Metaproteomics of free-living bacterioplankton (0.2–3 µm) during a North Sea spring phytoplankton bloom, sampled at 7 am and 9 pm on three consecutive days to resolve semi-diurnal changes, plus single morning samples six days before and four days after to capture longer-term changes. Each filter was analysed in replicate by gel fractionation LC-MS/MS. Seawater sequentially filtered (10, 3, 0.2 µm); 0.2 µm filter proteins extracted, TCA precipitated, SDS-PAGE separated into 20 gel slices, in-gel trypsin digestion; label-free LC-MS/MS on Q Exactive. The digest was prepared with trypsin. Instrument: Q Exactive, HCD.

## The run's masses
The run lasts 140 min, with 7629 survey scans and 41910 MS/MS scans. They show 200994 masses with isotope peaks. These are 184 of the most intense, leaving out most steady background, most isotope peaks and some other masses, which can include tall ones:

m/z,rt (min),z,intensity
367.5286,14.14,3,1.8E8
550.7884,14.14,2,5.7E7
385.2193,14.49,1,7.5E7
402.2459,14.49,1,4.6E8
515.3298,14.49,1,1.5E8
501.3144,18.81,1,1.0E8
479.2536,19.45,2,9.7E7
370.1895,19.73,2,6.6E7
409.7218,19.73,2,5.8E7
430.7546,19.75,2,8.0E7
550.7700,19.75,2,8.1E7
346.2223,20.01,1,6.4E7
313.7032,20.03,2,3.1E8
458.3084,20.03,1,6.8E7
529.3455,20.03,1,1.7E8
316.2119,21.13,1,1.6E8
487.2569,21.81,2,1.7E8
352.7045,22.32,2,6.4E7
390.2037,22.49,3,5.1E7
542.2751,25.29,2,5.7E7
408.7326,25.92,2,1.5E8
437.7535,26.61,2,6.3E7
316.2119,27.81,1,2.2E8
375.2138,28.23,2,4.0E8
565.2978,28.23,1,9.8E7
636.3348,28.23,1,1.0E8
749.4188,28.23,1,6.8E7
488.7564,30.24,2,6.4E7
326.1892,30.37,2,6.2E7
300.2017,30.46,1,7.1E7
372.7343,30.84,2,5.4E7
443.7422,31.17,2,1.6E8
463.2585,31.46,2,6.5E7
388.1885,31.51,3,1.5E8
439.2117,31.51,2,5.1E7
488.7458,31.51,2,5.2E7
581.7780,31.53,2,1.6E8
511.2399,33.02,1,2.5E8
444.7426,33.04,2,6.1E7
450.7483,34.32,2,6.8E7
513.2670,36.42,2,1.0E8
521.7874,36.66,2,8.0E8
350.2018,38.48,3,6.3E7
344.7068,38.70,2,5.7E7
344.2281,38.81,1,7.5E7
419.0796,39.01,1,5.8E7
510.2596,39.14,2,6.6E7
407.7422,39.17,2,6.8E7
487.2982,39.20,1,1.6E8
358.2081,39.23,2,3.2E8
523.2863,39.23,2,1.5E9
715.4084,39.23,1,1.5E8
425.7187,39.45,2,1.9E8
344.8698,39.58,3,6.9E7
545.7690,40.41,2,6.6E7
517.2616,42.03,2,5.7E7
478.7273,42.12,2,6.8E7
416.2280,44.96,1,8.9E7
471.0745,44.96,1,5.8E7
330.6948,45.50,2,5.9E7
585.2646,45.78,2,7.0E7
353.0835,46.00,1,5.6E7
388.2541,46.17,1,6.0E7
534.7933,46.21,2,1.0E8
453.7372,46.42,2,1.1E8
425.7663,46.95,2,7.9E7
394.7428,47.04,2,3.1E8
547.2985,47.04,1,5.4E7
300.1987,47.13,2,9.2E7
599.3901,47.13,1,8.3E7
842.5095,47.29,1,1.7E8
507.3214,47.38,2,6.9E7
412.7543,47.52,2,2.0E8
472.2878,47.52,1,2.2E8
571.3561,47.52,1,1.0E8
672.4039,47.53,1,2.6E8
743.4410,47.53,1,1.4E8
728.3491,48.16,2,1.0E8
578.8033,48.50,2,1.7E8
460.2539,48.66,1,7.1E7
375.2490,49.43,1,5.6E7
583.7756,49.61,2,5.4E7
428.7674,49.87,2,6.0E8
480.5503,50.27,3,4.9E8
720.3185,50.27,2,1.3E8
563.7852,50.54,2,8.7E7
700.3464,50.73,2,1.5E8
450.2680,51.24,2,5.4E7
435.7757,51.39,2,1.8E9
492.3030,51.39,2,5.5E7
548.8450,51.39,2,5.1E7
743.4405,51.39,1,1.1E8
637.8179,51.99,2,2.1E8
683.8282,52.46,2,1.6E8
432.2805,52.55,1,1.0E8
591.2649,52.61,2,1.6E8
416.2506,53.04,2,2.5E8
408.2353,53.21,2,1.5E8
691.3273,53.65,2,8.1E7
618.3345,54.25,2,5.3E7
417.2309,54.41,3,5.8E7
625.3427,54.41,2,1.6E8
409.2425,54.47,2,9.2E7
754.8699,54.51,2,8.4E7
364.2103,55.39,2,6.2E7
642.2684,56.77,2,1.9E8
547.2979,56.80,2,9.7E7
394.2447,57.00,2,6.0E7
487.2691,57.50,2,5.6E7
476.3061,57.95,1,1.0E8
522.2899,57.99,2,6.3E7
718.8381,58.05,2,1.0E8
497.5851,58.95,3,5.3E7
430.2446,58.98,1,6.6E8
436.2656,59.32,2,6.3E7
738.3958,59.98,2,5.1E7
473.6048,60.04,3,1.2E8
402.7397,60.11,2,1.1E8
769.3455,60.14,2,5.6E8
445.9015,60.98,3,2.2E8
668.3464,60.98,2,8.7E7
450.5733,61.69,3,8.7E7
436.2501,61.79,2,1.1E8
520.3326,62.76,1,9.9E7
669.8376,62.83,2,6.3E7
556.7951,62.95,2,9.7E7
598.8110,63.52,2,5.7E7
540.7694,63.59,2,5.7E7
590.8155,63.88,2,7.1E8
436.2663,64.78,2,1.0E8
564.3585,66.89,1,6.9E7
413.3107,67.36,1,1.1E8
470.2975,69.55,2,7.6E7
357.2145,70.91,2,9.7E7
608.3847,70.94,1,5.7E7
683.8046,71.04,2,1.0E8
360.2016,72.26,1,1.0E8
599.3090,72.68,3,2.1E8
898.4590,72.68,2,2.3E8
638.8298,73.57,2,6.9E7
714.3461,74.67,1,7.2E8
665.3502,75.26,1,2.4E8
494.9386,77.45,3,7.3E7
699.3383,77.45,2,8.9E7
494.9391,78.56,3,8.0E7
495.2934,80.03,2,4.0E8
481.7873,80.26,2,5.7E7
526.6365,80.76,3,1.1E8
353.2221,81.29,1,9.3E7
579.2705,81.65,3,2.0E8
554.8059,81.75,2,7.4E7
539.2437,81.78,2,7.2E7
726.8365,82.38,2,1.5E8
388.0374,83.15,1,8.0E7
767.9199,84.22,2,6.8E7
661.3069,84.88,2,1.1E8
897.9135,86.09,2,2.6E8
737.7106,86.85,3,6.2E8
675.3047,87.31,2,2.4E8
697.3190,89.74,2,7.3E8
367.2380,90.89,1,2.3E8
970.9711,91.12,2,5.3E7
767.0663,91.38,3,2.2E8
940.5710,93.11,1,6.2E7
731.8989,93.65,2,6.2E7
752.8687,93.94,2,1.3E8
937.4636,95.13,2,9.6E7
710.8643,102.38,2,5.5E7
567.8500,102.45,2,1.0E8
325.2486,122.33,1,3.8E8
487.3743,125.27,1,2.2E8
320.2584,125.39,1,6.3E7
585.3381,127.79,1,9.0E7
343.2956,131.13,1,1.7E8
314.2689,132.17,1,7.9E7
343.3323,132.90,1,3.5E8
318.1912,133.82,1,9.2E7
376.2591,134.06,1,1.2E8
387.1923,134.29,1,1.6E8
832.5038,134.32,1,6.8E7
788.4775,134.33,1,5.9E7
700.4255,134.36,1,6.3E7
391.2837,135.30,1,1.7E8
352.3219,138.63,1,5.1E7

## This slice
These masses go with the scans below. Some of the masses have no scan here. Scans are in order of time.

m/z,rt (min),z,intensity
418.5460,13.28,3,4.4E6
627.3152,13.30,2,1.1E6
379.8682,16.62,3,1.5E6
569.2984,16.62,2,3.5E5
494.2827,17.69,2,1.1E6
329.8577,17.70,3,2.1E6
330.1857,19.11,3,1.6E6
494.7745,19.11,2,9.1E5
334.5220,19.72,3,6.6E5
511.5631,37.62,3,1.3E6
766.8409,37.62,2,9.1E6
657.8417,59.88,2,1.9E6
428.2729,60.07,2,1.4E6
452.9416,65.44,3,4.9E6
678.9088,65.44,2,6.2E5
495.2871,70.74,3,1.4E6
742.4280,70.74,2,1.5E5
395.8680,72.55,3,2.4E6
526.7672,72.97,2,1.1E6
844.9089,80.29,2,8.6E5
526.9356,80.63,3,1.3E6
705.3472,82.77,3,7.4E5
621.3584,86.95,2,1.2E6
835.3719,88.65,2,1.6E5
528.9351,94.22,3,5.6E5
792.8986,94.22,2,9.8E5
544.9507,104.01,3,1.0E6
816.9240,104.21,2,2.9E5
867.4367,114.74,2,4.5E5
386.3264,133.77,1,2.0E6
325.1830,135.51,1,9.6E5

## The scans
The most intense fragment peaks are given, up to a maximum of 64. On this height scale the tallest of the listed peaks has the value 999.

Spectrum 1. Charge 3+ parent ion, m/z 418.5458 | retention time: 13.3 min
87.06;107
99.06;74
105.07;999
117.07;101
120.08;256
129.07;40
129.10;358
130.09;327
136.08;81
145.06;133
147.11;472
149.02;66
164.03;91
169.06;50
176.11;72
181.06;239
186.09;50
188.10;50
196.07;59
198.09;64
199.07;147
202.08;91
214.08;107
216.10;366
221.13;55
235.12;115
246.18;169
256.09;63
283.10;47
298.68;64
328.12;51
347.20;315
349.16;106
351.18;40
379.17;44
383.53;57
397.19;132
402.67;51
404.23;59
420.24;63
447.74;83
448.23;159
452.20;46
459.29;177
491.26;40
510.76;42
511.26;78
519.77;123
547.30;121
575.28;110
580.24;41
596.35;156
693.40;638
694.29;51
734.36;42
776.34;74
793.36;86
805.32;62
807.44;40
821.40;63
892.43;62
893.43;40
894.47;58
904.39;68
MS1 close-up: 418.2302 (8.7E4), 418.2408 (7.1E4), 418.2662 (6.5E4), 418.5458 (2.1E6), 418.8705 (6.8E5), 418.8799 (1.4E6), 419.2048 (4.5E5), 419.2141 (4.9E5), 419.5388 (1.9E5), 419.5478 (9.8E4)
Assignments: 87.06 = Imm-N, 117.07 = int GS-CO, 129.10 = y1-H2O, 130.09 = y1-NH3, 145.06 = int GS, 147.11 = y1, 186.09 = int QG, 188.10 = a2, 198.09 = b2-H2O, 199.07 = b2-NH3, 202.08 = int SN, 216.10 = b2, 235.12 = int PH, 246.18 = y2, 256.09 = b3-NH3, 298.68 = y5++, 347.20 = y6++, 349.16 = int NPH, 351.18 = int HNV, 404.23 = y7++, 447.74 = y8++, 448.23 = int PHNV, 459.29 = y4, 491.26 = y9++, 510.76 = y10-H2O++, 511.26 = y10-NH3++, 519.77 = y10++, 547.30 = int PHNVV, 575.28 = y11-NH3++, 596.35 = y5, 693.40 = y6, 807.44 = y7, 894.47 = y8
Sequence: SQGSSNPHNVVK
Est. probability: 0.99

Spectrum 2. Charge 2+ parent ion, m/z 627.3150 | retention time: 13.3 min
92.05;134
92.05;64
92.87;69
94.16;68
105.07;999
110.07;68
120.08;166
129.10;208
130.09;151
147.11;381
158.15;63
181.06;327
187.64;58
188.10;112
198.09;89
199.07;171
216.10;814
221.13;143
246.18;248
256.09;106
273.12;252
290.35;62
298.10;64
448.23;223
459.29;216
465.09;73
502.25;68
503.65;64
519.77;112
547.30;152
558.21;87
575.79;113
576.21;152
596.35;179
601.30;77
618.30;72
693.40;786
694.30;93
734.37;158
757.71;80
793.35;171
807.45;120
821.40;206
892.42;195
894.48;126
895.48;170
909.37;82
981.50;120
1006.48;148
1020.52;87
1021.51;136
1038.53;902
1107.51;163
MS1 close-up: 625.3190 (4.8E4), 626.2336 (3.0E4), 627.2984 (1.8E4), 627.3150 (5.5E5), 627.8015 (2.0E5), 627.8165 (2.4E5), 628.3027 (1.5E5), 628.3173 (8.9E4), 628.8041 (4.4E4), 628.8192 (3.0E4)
Same neutral mass as scan 1, at another charge and at about the same time. The peaks in common include scan 1's y1, y2, y4, y5, y6, y7, y8 and y10++.
Assignments: 110.07 = Imm-H, 129.10 = y1-H2O, 130.09 = y1-NH3, 147.11 = y1, 188.10 = a2, 198.09 = b2-H2O, 199.07 = b2-NH3, 216.10 = b2, 246.18 = y2, 256.09 = b3-NH3, 273.12 = b3, 448.23 = int PHNV, 459.29 = y4, 519.77 = y10++, 547.30 = int PHNVV, 596.35 = y5, 618.30 = precursor-H2O++, 693.40 = y6, 807.45 = y7, 894.48 = y8, 981.50 = y9, 1020.52 = y10-H2O, 1021.51 = y10-NH3, 1038.53 = y10, 1107.51 = b11
Sequence: SQGSSNPHNVVK
Est. probability: 0.99

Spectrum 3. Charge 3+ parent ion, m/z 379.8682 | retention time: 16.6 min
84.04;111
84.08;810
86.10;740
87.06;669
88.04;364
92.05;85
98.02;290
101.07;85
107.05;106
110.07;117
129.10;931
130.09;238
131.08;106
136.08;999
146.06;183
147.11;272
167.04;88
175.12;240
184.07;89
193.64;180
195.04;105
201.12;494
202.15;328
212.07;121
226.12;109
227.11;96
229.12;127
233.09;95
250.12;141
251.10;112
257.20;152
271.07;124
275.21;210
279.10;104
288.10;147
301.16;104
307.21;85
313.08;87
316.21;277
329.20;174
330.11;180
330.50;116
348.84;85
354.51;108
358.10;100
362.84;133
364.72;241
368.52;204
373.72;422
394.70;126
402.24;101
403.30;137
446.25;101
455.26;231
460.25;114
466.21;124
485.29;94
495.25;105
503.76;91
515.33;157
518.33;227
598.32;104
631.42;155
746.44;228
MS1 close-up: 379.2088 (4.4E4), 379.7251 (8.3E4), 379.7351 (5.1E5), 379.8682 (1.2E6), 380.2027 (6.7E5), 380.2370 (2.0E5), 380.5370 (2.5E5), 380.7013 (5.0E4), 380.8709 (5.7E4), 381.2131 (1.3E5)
Assignments: 84.08 = Imm-K-NH3, 86.10 = Imm-L/I, 87.06 = a1, 88.04 = Imm-D, 129.10 = y1-H2O, 130.09 = y1-NH3, 136.08 = Imm-Y, 147.11 = y1, 193.64 = y3-NH3++, 201.12 = int DL-CO, 202.15 = y3++, 212.07 = b2-NH3, 229.12 = int DL, 251.10 = int YD-CO, 257.20 = y2-H2O, 275.21 = y2, 279.10 = int YD, 307.21 = y5-H2O++, 316.21 = y5++, 364.72 = y6-H2O++, 373.72 = y6++, 403.30 = y3, 446.25 = y7-H2O++, 455.26 = y7++, 503.76 = y8-NH3++, 518.33 = y4, 631.42 = y5, 746.44 = y6
Sequence: NNYDLDKKK
Est. probability: 0.99

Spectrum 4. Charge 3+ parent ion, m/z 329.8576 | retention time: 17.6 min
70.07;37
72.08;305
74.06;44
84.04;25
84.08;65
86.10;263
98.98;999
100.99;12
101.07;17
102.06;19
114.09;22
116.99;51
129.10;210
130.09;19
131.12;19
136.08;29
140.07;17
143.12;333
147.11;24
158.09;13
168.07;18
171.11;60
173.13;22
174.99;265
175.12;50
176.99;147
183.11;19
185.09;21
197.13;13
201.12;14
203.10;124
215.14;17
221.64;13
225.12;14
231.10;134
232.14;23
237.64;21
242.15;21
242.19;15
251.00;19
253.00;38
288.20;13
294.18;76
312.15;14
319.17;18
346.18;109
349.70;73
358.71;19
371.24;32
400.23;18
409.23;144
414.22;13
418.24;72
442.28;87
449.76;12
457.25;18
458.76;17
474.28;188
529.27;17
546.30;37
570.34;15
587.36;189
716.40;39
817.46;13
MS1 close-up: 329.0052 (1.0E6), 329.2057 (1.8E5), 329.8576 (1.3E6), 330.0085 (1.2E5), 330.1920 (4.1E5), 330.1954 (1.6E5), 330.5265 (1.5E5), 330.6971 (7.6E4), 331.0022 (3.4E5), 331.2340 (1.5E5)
Assignments: 72.08 = Imm-V, 74.06 = Imm-T, 84.04 = Imm-E-H2O, 84.08 = Imm-K-NH3, 86.10 = Imm-L/I, 102.06 = Imm-E, 143.12 = a2, 158.09 = y1-NH3, 171.11 = b2, 173.13 = int VT-CO, 175.12 = y1, 183.11 = int VT-H2O, 201.12 = int VT, 203.10 = int TE-CO, 231.10 = int TE, 232.14 = y2, 237.64 = y4++, 242.19 = int IK, 294.18 = y5++, 346.18 = y3, 349.70 = y6-H2O++, 358.71 = y6++, 400.23 = y7-H2O++, 409.23 = y7++, 449.76 = y8-H2O++, 457.25 = y4-NH3, 458.76 = y8++, 474.28 = y4, 570.34 = y5-NH3, 587.36 = y5, 716.40 = y6, 817.46 = y7
Sequence: AVTEIKNGR
Est. probability: 0.99

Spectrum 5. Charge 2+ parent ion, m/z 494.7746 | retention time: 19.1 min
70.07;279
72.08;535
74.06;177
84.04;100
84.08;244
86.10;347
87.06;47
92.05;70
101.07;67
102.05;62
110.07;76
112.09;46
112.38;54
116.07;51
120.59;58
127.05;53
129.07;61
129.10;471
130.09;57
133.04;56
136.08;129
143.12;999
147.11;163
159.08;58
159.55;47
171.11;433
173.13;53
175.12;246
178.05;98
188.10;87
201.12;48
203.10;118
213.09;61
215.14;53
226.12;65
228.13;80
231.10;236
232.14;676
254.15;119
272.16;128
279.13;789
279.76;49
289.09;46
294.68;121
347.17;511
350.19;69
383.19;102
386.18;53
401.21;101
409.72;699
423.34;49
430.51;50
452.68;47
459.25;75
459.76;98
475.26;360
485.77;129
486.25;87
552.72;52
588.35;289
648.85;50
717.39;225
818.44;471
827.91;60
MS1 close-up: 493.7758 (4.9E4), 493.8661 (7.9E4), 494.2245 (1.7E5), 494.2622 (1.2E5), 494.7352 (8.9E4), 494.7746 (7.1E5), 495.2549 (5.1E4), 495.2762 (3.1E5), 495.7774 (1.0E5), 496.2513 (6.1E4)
Relative to scan 4, this peptide measures about 0.98 Da heavier. Shared peaks include scan 4's b2, y1 and y2. Moved by the same mass, divided by the ion's charge: scan 4's y3 to 347.17, y4 to 475.26, y5 to 588.35, y5++ to 294.68, y6 to 717.39.
Assignments: 72.08 = Imm-V, 74.06 = Imm-T, 84.04 = Imm-E-H2O, 84.08 = Imm-K-NH3, 86.10 = Imm-L/I, 102.05 = Imm-E, 112.09 = Imm-R-NH3, 143.12 = a2, 171.11 = b2, 173.13 = int VT-CO, 175.12 = y1, 201.12 = int VT, 203.10 = int TE-CO, 213.09 = int TE-H2O, 231.10 = int TE, 232.14 = y2, 254.15 = b3-H2O, 272.16 = b3, 294.68 = y5++, 347.17 = y3, 350.19 = y6-H2O++, 383.19 = b4-H2O, 401.21 = b4, 409.72 = y7++, 459.25 = y8++, 475.26 = y4, 485.77 = precursor-H2O++, 486.25 = int EIKN(deam), 588.35 = y5, 717.39 = y6, 818.44 = y7
Sequence: AVTEIKN(deam)GR
Est. probability: 0.99

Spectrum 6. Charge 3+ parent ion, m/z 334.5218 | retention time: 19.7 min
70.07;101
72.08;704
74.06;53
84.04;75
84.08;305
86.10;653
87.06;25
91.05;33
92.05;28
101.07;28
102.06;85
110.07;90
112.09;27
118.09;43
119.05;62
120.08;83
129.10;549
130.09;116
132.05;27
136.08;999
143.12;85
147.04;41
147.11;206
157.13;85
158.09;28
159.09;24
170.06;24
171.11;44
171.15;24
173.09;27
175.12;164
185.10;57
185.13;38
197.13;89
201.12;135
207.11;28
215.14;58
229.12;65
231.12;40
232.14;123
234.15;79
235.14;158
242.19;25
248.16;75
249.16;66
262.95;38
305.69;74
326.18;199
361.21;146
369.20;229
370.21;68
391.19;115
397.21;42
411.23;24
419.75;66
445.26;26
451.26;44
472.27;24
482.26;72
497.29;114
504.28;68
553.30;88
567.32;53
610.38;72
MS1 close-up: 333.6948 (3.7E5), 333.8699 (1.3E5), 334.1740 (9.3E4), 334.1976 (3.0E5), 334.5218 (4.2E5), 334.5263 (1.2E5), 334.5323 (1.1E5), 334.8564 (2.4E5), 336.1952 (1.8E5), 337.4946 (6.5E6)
Assignments: 72.08 = Imm-V, 84.04 = Imm-E-H2O, 84.08 = Imm-K-NH3, 86.10 = Imm-L/I, 102.06 = Imm-E, 110.07 = Imm-H, 112.09 = Imm-R-NH3, 136.08 = Imm-Y, 158.09 = y1-NH3, 175.12 = y1, 185.10 = y3++, 201.12 = int VE-CO, 229.12 = int VE, 232.14 = y2, 235.14 = a2, 242.19 = int LK, 305.69 = y5++, 361.21 = y6-H2O++, 369.20 = y3, 370.21 = y6++, 419.75 = y7++, 497.29 = y4, 610.38 = y5
Sequence: YVELKHGR
Est. probability: 0.70
Not ruled out: YVEIKHGR [0.30]

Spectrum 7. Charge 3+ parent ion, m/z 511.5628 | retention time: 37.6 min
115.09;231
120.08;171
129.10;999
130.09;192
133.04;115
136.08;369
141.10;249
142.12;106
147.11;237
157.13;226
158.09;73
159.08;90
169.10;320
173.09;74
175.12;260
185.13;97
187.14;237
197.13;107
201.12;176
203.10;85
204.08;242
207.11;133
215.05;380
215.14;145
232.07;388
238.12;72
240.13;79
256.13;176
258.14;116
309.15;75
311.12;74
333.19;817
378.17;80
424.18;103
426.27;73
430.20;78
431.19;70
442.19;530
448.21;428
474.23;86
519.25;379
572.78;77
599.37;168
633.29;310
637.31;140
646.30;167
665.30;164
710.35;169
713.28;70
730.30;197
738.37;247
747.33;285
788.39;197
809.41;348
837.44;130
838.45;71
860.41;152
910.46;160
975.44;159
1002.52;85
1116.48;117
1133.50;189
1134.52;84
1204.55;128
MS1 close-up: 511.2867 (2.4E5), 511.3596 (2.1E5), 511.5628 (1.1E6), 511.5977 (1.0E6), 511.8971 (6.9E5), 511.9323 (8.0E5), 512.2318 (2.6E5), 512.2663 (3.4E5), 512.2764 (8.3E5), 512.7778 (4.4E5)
Assignments: 158.09 = y1-NH3, 175.12 = y1, 204.08 = a3, 232.07 = b3, 238.12 = int PAS-H2O, 256.13 = int PAS, 333.19 = y3, 430.20 = y4-H2O, 431.19 = y4-NH3, 442.19 = int PASAD, 448.21 = y4, 519.25 = y5, 633.29 = y6, 730.30 = y7-NH3, 747.33 = y7, 860.41 = y8, 975.44 = y9, 1116.48 = y11-NH3, 1133.50 = y11, 1204.55 = y12
Sequence: GACPASADLNNADGTR
Est. probability: 0.99

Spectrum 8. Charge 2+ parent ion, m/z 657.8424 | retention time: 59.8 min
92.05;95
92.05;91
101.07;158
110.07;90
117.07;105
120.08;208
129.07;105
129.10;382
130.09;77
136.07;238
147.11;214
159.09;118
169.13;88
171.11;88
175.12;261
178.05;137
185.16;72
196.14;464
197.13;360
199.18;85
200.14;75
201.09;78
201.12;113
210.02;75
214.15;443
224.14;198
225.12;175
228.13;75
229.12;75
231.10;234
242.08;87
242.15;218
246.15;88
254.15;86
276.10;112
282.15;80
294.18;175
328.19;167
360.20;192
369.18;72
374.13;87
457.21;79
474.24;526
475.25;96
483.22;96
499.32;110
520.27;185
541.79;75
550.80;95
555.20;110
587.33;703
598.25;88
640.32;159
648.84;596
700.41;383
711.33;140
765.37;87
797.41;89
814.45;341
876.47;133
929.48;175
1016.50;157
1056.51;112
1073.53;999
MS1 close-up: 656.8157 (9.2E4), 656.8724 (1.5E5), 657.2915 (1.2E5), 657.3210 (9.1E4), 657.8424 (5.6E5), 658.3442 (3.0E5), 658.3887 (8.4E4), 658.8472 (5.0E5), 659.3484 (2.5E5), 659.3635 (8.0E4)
Assignments: 101.07 = a1, 171.11 = int LG, 175.12 = y1, 200.14 = int NL-CO, 214.15 = a2, 224.14 = b2-H2O, 225.12 = b2-NH3, 228.13 = int NL, 242.15 = b2, 246.15 = y2, 282.15 = b3-NH3, 360.20 = y3, 369.18 = b4-NH3, 374.13 = int GSDN, 457.21 = y4-NH3, 474.24 = y4, 483.22 = b5-H2O, 587.33 = y5, 598.25 = b6-NH3, 648.84 = precursor-H2O++, 700.41 = y6, 711.33 = b7-NH3, 814.45 = y7, 929.48 = y8, 1016.50 = y9, 1056.51 = y10-NH3, 1073.53 = y10
Sequence: QLGSDNLLNNAR
Est. probability: 0.99

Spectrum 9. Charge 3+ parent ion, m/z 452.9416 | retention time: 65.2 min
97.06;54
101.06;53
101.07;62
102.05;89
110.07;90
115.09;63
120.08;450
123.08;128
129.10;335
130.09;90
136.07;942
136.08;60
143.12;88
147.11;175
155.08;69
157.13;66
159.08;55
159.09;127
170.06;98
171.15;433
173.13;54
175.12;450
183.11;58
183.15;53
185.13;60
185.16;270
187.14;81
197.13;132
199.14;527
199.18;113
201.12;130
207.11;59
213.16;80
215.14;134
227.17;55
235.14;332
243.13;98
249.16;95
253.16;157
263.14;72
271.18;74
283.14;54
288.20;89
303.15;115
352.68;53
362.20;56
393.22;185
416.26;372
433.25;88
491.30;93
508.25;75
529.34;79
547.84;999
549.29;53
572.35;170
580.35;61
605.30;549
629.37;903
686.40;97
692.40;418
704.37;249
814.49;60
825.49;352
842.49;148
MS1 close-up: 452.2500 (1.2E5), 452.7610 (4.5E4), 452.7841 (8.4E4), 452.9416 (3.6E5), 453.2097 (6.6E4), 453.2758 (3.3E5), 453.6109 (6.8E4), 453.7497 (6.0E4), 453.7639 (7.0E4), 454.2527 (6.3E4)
Assignments: 136.07 = Imm-Y, 155.08 = int PG, 157.13 = int AL-CO, 175.12 = y1, 185.13 = int AL, 235.14 = a2, 263.14 = b2, 271.18 = y2-NH3, 288.20 = y2, 416.26 = y4, 433.25 = int YLR, 491.30 = y10++, 547.84 = y11++, 572.35 = y6, 629.37 = b5, 686.40 = b6, 814.49 = a8, 825.49 = y9, 842.49 = b8
Sequence: VYLRPGVGVGALR
Est. probability: 0.99

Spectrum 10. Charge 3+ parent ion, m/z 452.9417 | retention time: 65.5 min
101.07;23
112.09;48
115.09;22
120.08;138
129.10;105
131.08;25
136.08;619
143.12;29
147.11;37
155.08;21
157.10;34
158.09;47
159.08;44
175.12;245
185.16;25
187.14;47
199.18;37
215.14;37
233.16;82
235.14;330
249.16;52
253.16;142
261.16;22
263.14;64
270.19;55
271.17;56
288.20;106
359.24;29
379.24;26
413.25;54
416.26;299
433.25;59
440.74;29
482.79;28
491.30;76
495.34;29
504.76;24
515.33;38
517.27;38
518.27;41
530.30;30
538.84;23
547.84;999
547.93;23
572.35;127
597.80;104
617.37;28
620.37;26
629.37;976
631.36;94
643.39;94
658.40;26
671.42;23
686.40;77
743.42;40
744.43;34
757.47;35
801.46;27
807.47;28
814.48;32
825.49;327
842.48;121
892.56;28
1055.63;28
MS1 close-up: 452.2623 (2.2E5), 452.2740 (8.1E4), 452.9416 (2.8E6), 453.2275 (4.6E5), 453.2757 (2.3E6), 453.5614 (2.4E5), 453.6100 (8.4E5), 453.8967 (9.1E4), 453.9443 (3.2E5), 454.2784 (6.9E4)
The same precursor as scan 9 and at about the same time. Shared peaks include scan 9's b8, y1, y2, y4, y6, y9, y10++ and y11++.
Assignments: 112.09 = Imm-R-NH3, 129.10 = int GV-CO, 136.08 = Imm-Y, 155.08 = int PG, 157.10 = int GV, 158.09 = y1-NH3, 175.12 = y1, 235.14 = a2, 263.14 = b2, 270.19 = y2-H2O, 271.17 = y2-NH3, 288.20 = y2, 359.24 = y3, 413.25 = y9++, 416.26 = y4, 433.25 = int YLR, 482.79 = y10-NH3++, 491.30 = y10++, 515.33 = y5, 530.30 = int YLRP, 547.84 = y11++, 572.35 = y6, 629.37 = b5, 658.40 = a6, 671.42 = y7, 686.40 = b6, 814.48 = a8, 825.49 = y9, 842.48 = b8
Sequence: VYLRPGVGVGALR
Est. probability: 0.99

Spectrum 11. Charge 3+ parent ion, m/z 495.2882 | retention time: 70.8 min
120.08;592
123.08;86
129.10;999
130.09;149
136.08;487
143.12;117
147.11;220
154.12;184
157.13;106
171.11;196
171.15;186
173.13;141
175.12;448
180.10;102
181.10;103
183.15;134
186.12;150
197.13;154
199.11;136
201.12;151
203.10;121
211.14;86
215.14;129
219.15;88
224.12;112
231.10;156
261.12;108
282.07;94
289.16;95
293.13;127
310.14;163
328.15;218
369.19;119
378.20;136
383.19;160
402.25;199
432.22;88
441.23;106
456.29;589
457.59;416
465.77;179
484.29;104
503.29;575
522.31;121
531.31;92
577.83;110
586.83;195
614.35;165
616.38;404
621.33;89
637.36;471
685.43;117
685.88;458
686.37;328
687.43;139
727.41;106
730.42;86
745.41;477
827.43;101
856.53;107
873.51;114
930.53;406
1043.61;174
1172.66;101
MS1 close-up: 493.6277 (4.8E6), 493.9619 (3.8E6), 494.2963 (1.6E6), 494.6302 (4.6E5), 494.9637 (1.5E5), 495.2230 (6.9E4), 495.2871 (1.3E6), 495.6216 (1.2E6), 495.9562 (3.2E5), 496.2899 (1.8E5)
Assignments: 175.12 = y1, 183.15 = a2, 211.14 = b2, 289.16 = y2, 310.14 = int PTE-H2O, 328.15 = int PTE, 402.25 = y3, 441.23 = b4, 457.59 = y12+++, 465.77 = y8++, 503.29 = y4, 522.31 = y9++, 577.83 = y10-H2O++, 586.83 = y10++, 616.38 = y5, 637.36 = y11++, 685.88 = y12++, 745.41 = y6, 873.51 = y7, 930.53 = y8, 1043.61 = y9, 1172.66 = y10
Sequence: IPTELGKEITLNR
Est. probability: 0.99

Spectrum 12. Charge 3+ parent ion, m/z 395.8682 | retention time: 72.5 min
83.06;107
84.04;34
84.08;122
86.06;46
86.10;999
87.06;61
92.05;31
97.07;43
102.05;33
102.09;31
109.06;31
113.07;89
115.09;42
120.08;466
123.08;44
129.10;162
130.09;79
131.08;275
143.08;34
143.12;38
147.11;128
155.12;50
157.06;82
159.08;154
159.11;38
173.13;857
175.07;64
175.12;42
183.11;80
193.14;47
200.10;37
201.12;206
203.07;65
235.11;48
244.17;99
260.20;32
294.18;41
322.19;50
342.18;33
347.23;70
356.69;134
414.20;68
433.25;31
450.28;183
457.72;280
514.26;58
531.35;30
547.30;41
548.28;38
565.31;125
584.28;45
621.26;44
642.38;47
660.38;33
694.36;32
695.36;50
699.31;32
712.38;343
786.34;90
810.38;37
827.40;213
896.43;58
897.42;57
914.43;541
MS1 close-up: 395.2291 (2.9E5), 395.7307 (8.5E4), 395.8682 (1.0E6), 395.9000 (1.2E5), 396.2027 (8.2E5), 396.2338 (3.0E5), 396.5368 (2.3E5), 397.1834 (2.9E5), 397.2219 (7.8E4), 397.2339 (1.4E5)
Assignments: 84.08 = Imm-K-NH3, 86.10 = Imm-L/I, 120.08 = Imm-F, 129.10 = y1-H2O, 130.09 = y1-NH3, 131.08 = a2, 147.11 = y1, 159.08 = b2, 173.13 = int SL-CO, 175.07 = int SD-CO, 183.11 = int SL-H2O, 201.12 = int SL, 203.07 = int SD, 244.17 = a3, 294.18 = y2, 356.69 = y5++, 414.20 = y6++, 433.25 = y3-NH3, 450.28 = y3, 457.72 = y7++, 514.26 = y8++, 547.30 = y4-H2O, 548.28 = y4-NH3, 565.31 = y4, 694.36 = y5-H2O, 695.36 = y5-NH3, 712.38 = y5, 810.38 = y6-NH3, 827.40 = y6, 896.43 = y7-H2O, 897.42 = y7-NH3, 914.43 = y7
Sequence: ASLSDFDRFK
Est. probability: 0.99

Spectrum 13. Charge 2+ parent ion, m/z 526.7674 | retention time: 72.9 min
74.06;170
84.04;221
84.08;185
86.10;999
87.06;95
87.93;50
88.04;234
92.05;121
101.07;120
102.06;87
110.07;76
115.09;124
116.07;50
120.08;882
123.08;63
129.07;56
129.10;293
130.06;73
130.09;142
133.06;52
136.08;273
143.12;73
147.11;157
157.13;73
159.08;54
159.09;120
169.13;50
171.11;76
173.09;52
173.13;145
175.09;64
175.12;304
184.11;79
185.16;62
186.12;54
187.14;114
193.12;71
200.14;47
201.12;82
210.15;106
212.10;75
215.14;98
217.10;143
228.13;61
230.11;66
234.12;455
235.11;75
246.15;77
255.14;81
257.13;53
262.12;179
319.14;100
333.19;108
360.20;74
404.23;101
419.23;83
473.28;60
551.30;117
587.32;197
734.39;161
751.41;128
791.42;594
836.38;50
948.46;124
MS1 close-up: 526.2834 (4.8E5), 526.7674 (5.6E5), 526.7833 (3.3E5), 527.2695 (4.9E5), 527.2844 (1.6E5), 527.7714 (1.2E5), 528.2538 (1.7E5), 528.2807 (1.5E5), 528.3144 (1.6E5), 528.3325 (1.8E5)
Assignments: 86.10 = Imm-L/I, 87.06 = a1, 120.08 = Imm-F, 175.12 = y1, 200.14 = int NI-CO, 228.13 = int NI, 234.12 = a2, 246.15 = y2, 262.12 = b2, 319.14 = b3, 360.20 = y3, 473.28 = y4, 587.32 = y5, 734.39 = y6, 791.42 = y7
Sequence: NFGFNINAR
Est. probability: 0.99

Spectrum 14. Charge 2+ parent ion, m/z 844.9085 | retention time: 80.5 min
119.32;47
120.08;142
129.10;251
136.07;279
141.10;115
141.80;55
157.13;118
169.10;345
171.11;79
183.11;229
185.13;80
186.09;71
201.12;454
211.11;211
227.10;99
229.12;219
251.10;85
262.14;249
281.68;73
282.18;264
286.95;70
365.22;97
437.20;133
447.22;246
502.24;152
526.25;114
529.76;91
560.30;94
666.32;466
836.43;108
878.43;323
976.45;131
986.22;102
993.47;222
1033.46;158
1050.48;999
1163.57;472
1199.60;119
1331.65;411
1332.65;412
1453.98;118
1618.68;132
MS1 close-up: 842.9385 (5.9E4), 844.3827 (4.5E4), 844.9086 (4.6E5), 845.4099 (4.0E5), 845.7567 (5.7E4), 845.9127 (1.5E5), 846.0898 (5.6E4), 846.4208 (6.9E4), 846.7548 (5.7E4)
Assignments: 120.08 = Imm-F, 141.10 = int PA-CO, 157.13 = int AL-CO, 169.10 = int PA, 171.11 = int LG, 185.13 = int AL, 186.09 = int GQ, 201.12 = a2, 211.11 = b2-H2O, 227.10 = int EP, 229.12 = b2, 262.14 = y2, 282.18 = int PAL, 437.20 = b4-H2O, 447.22 = y4, 526.25 = b5, 560.30 = y5, 666.32 = y13++, 878.43 = y8, 976.45 = y9-NH3, 993.47 = y9, 1033.46 = y10-NH3, 1050.48 = y10, 1163.57 = y11, 1331.65 = y13, 1332.65 = y13 M+1
Sequence: EVEPALGN(deam)GNFLGQKD
Est. probability: 0.98

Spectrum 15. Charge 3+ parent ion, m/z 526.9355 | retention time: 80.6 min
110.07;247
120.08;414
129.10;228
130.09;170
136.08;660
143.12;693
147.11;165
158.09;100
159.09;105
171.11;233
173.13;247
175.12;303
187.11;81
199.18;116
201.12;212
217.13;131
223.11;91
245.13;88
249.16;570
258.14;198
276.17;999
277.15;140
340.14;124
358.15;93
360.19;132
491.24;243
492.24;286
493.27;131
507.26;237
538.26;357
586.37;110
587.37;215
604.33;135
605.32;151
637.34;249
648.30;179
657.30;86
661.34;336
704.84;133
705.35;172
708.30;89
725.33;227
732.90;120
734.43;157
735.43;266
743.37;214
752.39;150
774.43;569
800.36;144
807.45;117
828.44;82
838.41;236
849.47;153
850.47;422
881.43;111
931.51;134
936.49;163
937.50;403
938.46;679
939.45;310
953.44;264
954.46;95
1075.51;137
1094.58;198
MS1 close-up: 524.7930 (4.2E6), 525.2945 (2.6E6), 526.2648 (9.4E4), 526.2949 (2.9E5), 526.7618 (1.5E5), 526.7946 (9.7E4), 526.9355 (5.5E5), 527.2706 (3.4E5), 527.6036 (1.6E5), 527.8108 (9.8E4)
Assignments: 110.07 = Imm-H, 120.08 = Imm-F, 136.08 = Imm-Y, 143.12 = a2, 158.09 = y1-NH3, 171.11 = b2, 175.12 = y1, 276.17 = y2, 358.15 = int GYH, 492.24 = y4, 538.26 = y9++, 605.32 = y5, 648.30 = y11++, 704.84 = y12++, 705.35 = y12++ M+1, 752.39 = y6, 881.43 = y7, 938.46 = y8, 1075.51 = y9
Sequence: GLIGYHGEFLTDTR
Est. probability: 0.99

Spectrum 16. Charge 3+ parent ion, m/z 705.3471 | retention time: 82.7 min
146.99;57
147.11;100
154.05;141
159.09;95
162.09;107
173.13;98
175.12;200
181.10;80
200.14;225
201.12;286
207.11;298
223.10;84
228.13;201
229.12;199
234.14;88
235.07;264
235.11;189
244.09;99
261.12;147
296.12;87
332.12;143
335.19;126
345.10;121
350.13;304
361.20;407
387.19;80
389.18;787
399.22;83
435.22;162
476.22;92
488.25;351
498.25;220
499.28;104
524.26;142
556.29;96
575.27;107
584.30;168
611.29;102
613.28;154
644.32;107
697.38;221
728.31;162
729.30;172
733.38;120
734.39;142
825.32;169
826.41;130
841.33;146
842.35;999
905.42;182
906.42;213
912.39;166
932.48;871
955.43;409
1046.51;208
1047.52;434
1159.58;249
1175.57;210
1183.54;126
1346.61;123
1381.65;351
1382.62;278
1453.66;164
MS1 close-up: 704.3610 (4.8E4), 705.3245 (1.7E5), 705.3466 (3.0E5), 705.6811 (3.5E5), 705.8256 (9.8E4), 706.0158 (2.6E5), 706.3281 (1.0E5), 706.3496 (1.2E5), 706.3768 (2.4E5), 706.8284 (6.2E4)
Assignments: 147.11 = y1, 207.11 = a2, 234.14 = y2, 235.11 = b2, 332.12 = b3-H2O, 335.19 = y3, 345.10 = int NDD, 350.13 = b3, 498.25 = y4, 613.28 = y5, 728.31 = y6, 733.38 = b7, 825.32 = y7-NH3, 826.41 = y15++, 842.35 = y7, 955.43 = y8, 1046.51 = b10, 1183.54 = y10, 1381.65 = y12
Sequence: FSDIAKAPTDLLNDDYTSK
Est. probability: 0.99

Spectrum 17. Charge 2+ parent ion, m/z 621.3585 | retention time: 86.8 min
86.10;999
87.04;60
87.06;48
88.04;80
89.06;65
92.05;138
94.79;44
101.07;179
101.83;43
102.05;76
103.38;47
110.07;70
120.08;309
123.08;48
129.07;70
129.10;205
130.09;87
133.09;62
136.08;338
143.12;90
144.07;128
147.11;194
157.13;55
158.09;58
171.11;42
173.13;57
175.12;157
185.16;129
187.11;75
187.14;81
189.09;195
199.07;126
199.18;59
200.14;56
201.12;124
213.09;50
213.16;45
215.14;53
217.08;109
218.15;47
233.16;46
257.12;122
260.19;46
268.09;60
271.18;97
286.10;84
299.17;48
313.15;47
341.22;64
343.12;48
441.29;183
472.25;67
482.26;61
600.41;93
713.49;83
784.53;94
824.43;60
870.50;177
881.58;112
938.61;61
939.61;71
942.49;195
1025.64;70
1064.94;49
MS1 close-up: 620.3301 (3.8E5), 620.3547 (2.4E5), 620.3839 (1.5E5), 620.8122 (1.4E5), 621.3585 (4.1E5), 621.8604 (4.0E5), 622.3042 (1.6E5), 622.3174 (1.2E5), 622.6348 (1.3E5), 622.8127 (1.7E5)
Assignments: 86.10 = Imm-L/I, 87.06 = Imm-N, 88.04 = a1, 129.10 = y1-H2O, 130.09 = y1-NH3, 147.11 = y1, 189.09 = a2, 199.07 = b2-H2O, 217.08 = b2, 260.19 = y2, 286.10 = b3-H2O, 299.17 = int ALN, 341.22 = int LNI, 343.12 = b4-H2O, 441.29 = y8++, 600.41 = y5, 713.49 = y6, 784.53 = y7, 881.58 = y8, 938.61 = y9, 939.61 = y9 M+1, 1025.64 = y10
Sequence: DTSGPALNILIK
Est. probability: 0.99

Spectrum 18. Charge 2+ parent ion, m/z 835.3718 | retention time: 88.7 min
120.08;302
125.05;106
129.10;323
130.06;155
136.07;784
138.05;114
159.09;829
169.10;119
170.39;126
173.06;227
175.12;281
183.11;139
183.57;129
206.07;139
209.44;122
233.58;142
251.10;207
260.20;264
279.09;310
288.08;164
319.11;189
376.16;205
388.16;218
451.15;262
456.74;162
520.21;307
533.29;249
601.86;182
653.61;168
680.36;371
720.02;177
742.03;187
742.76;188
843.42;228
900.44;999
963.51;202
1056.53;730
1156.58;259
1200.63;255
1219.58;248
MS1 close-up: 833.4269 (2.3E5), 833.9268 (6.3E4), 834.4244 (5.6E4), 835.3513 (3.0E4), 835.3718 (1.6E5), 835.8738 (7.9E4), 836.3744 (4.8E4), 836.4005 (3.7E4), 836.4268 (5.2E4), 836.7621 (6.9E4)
Assignments: 120.08 = Imm-F, 129.10 = y1-H2O, 136.07 = Imm-Y, 173.06 = int DG, 251.10 = a2, 260.20 = y2, 279.09 = b2, 288.08 = int DGD, 451.15 = b4, 533.29 = y5, 680.36 = y6, 843.42 = y7, 900.44 = y8, 1056.53 = y10, 1219.58 = y11
Sequence: YDGDYGVGYFGTDIK
Est. probability: 0.99

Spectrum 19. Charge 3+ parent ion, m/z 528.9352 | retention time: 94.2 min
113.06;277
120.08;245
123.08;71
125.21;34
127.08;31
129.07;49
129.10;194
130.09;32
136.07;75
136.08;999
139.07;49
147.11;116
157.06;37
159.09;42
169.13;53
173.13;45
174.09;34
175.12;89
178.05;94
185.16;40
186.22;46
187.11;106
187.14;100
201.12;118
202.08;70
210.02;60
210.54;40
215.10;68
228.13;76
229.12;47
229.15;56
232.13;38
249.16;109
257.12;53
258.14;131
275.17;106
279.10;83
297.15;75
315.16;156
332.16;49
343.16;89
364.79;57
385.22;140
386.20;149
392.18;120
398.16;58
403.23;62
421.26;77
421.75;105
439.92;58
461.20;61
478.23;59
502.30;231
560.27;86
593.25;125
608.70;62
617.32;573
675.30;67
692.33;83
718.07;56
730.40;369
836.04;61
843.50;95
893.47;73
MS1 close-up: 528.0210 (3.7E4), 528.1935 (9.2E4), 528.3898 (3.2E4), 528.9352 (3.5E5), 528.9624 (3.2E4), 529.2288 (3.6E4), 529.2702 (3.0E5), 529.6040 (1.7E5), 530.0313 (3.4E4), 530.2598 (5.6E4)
Assignments: 129.10 = y1-H2O, 130.09 = y1-NH3, 136.08 = Imm-Y, 147.11 = y1, 173.13 = int SL-CO, 174.09 = a2, 187.11 = int DV-CO, 201.12 = int SL, 202.08 = b2, 215.10 = int DV, 228.13 = int VQ, 229.12 = int LD, 257.12 = int QQ, 258.14 = y2-NH3, 275.17 = y2, 279.10 = int YD, 297.15 = b3-H2O, 315.16 = b3, 343.16 = int DVQ, 385.22 = y3-H2O, 386.20 = y3-NH3, 392.18 = int LYD, 403.23 = y3, 461.20 = b4-NH3, 478.23 = b4, 502.30 = y4, 593.25 = b5, 617.32 = y5, 675.30 = b6-NH3, 692.33 = b6, 730.40 = y6, 893.47 = y7
Sequence: NSLYDVYLDVQQK
Est. probability: 0.99

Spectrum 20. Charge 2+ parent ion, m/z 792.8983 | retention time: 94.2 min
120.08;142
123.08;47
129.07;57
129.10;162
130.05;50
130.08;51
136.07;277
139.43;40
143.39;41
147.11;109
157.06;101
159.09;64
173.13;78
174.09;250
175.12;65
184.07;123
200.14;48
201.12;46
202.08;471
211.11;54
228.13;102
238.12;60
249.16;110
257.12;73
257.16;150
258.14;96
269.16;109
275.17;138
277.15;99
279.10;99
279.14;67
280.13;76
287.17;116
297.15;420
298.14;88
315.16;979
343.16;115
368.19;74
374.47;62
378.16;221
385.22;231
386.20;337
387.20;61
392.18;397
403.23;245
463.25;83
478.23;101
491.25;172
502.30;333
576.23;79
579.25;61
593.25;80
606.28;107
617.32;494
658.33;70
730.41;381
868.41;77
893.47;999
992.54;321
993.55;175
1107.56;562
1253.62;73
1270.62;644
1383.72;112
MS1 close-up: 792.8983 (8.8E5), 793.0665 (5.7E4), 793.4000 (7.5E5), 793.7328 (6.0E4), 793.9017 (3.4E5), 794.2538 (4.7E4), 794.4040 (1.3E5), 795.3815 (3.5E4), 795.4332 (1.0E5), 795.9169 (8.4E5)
The same neutral mass as scan 19, at another charge and at about the same time. Recurring here: that scan's b5, y1, y2, y3, y4, y5, y6 and y7.
Assignments: 129.10 = y1-H2O, 130.08 = y1-NH3, 136.07 = Imm-Y, 147.11 = y1, 173.13 = int SL-CO, 174.09 = a2, 184.07 = b2-H2O, 200.14 = int VQ-CO, 201.12 = int SL, 202.08 = b2, 228.13 = int VQ, 249.16 = int LY-CO, 257.12 = int QQ, 257.16 = y2-H2O, 258.14 = y2-NH3, 275.17 = y2, 277.15 = int LY, 279.10 = int YD, 287.17 = a3, 297.15 = b3-H2O, 298.14 = b3-NH3, 315.16 = b3, 343.16 = int DVQ, 378.16 = int YDV, 385.22 = y3-H2O, 386.20 = y3-NH3, 392.18 = int LYD, 403.23 = y3, 478.23 = b4, 491.25 = int LYDV, 502.30 = y4, 576.23 = b5-NH3, 593.25 = b5, 617.32 = y5, 730.41 = y6, 893.47 = y7, 992.54 = y8, 1107.56 = y9, 1270.62 = y10
Sequence: NSLYDVYLDVQQK
Est. probability: 0.99

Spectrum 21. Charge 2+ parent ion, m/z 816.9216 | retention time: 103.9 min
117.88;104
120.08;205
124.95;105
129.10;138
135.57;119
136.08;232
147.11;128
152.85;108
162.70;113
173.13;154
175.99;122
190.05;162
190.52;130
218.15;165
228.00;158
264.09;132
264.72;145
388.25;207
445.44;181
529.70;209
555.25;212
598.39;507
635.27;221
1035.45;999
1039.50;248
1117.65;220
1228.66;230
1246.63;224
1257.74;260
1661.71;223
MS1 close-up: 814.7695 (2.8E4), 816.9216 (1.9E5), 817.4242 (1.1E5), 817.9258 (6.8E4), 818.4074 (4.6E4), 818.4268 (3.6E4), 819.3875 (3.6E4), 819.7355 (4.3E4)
Assignments: 120.08 = Imm-F, 129.10 = y1-H2O, 147.11 = y1, 218.15 = y2, 388.25 = y4, 555.25 = b5, 598.39 = y6, 1035.45 = b9
Sequence: REPGDFAFDPLGLAK
Est. probability: 0.90

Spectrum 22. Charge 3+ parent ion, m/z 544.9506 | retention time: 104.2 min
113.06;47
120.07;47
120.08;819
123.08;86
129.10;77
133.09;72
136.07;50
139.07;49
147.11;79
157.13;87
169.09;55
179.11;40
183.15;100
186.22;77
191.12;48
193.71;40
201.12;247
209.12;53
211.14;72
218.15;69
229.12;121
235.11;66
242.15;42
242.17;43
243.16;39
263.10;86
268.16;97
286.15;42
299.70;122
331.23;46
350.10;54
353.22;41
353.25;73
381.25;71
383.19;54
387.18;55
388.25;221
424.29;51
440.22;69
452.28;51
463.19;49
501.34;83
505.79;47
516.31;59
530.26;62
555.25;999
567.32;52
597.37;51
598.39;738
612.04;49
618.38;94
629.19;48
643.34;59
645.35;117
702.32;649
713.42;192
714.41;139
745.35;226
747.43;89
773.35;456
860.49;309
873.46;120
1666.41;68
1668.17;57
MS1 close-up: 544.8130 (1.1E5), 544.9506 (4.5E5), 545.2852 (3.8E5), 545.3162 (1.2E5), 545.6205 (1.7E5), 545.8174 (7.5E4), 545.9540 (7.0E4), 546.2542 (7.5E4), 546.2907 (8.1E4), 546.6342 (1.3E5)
The same neutral mass as scan 21, at another charge and at about the same time. Recurring here: scan 21's b5, y1, y2, y4 and y6.
Assignments: 120.08 = Imm-F, 129.10 = y1-H2O, 147.11 = y1, 183.15 = int PL-CO, 201.12 = y2-NH3, 211.14 = int PL, 218.15 = y2, 235.11 = int DF-CO, 242.15 = int GLA, 263.10 = int DF, 268.16 = int PLG, 286.15 = b2, 299.70 = y6++, 331.23 = y3, 381.25 = int PLGL, 383.19 = int DPLG, 387.18 = b7++, 388.25 = y4, 440.22 = b4, 452.28 = int PLGLA, 501.34 = y5, 555.25 = b5, 598.39 = y6, 702.32 = b6, 713.42 = y7, 773.35 = b7, 860.49 = y8
Sequence: REPGDFAFDPLGLAK
Est. probability: 0.99

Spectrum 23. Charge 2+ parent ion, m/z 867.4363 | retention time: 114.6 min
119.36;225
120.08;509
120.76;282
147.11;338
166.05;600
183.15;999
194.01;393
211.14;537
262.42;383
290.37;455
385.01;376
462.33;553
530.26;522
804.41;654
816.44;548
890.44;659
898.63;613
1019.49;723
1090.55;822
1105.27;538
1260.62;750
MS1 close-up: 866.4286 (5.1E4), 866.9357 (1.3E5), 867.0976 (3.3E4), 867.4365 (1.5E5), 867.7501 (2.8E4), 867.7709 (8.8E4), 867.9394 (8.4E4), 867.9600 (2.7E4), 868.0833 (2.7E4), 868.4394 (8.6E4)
Assignments: 120.08 = Imm-F, 147.11 = y1, 530.26 = b5, 890.44 = y8, 1019.49 = y9, 1260.62 = y12
Sequence: FDPLGLAESGDLEELK isolated at M+1
Est. probability: 0.90

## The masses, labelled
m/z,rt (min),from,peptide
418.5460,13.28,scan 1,SQGSSNPHNVVK
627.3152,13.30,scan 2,SQGSSNPHNVVK
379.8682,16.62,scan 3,NNYDLDKKK
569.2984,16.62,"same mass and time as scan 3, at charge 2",NNYDLDKKK
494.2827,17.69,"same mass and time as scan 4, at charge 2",AVTEIKNGR
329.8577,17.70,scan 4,AVTEIKNGR
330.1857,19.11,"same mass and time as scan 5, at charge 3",AVTEIKN(deam)GR
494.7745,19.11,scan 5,AVTEIKN(deam)GR
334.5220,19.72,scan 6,YVELKHGR (I or L uncertain)
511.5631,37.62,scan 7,GACPASADLNNADGTR
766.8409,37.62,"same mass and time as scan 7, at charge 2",GACPASADLNNADGTR
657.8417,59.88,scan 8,QLGSDNLLNNAR
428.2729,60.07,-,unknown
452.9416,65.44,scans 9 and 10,VYLRPGVGVGALR
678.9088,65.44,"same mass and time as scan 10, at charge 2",VYLRPGVGVGALR
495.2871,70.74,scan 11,IPTELGKEITLNR
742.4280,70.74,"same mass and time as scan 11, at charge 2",IPTELGKEITLNR
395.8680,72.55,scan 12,ASLSDFDRFK
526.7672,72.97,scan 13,NFGFNINAR
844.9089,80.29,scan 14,EVEPALGN(deam)GNFLGQKD
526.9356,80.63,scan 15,GLIGYHGEFLTDTR
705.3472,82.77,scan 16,FSDIAKAPTDLLNDDYTSK
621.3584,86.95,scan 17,DTSGPALNILIK
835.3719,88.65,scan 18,YDGDYGVGYFGTDIK
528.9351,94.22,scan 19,NSLYDVYLDVQQK
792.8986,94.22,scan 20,NSLYDVYLDVQQK
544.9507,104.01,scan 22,REPGDFAFDPLGLAK
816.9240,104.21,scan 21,REPGDFAFDPLGLAK
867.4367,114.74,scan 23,FDPLGLAESGDLEELK isolated at M+1
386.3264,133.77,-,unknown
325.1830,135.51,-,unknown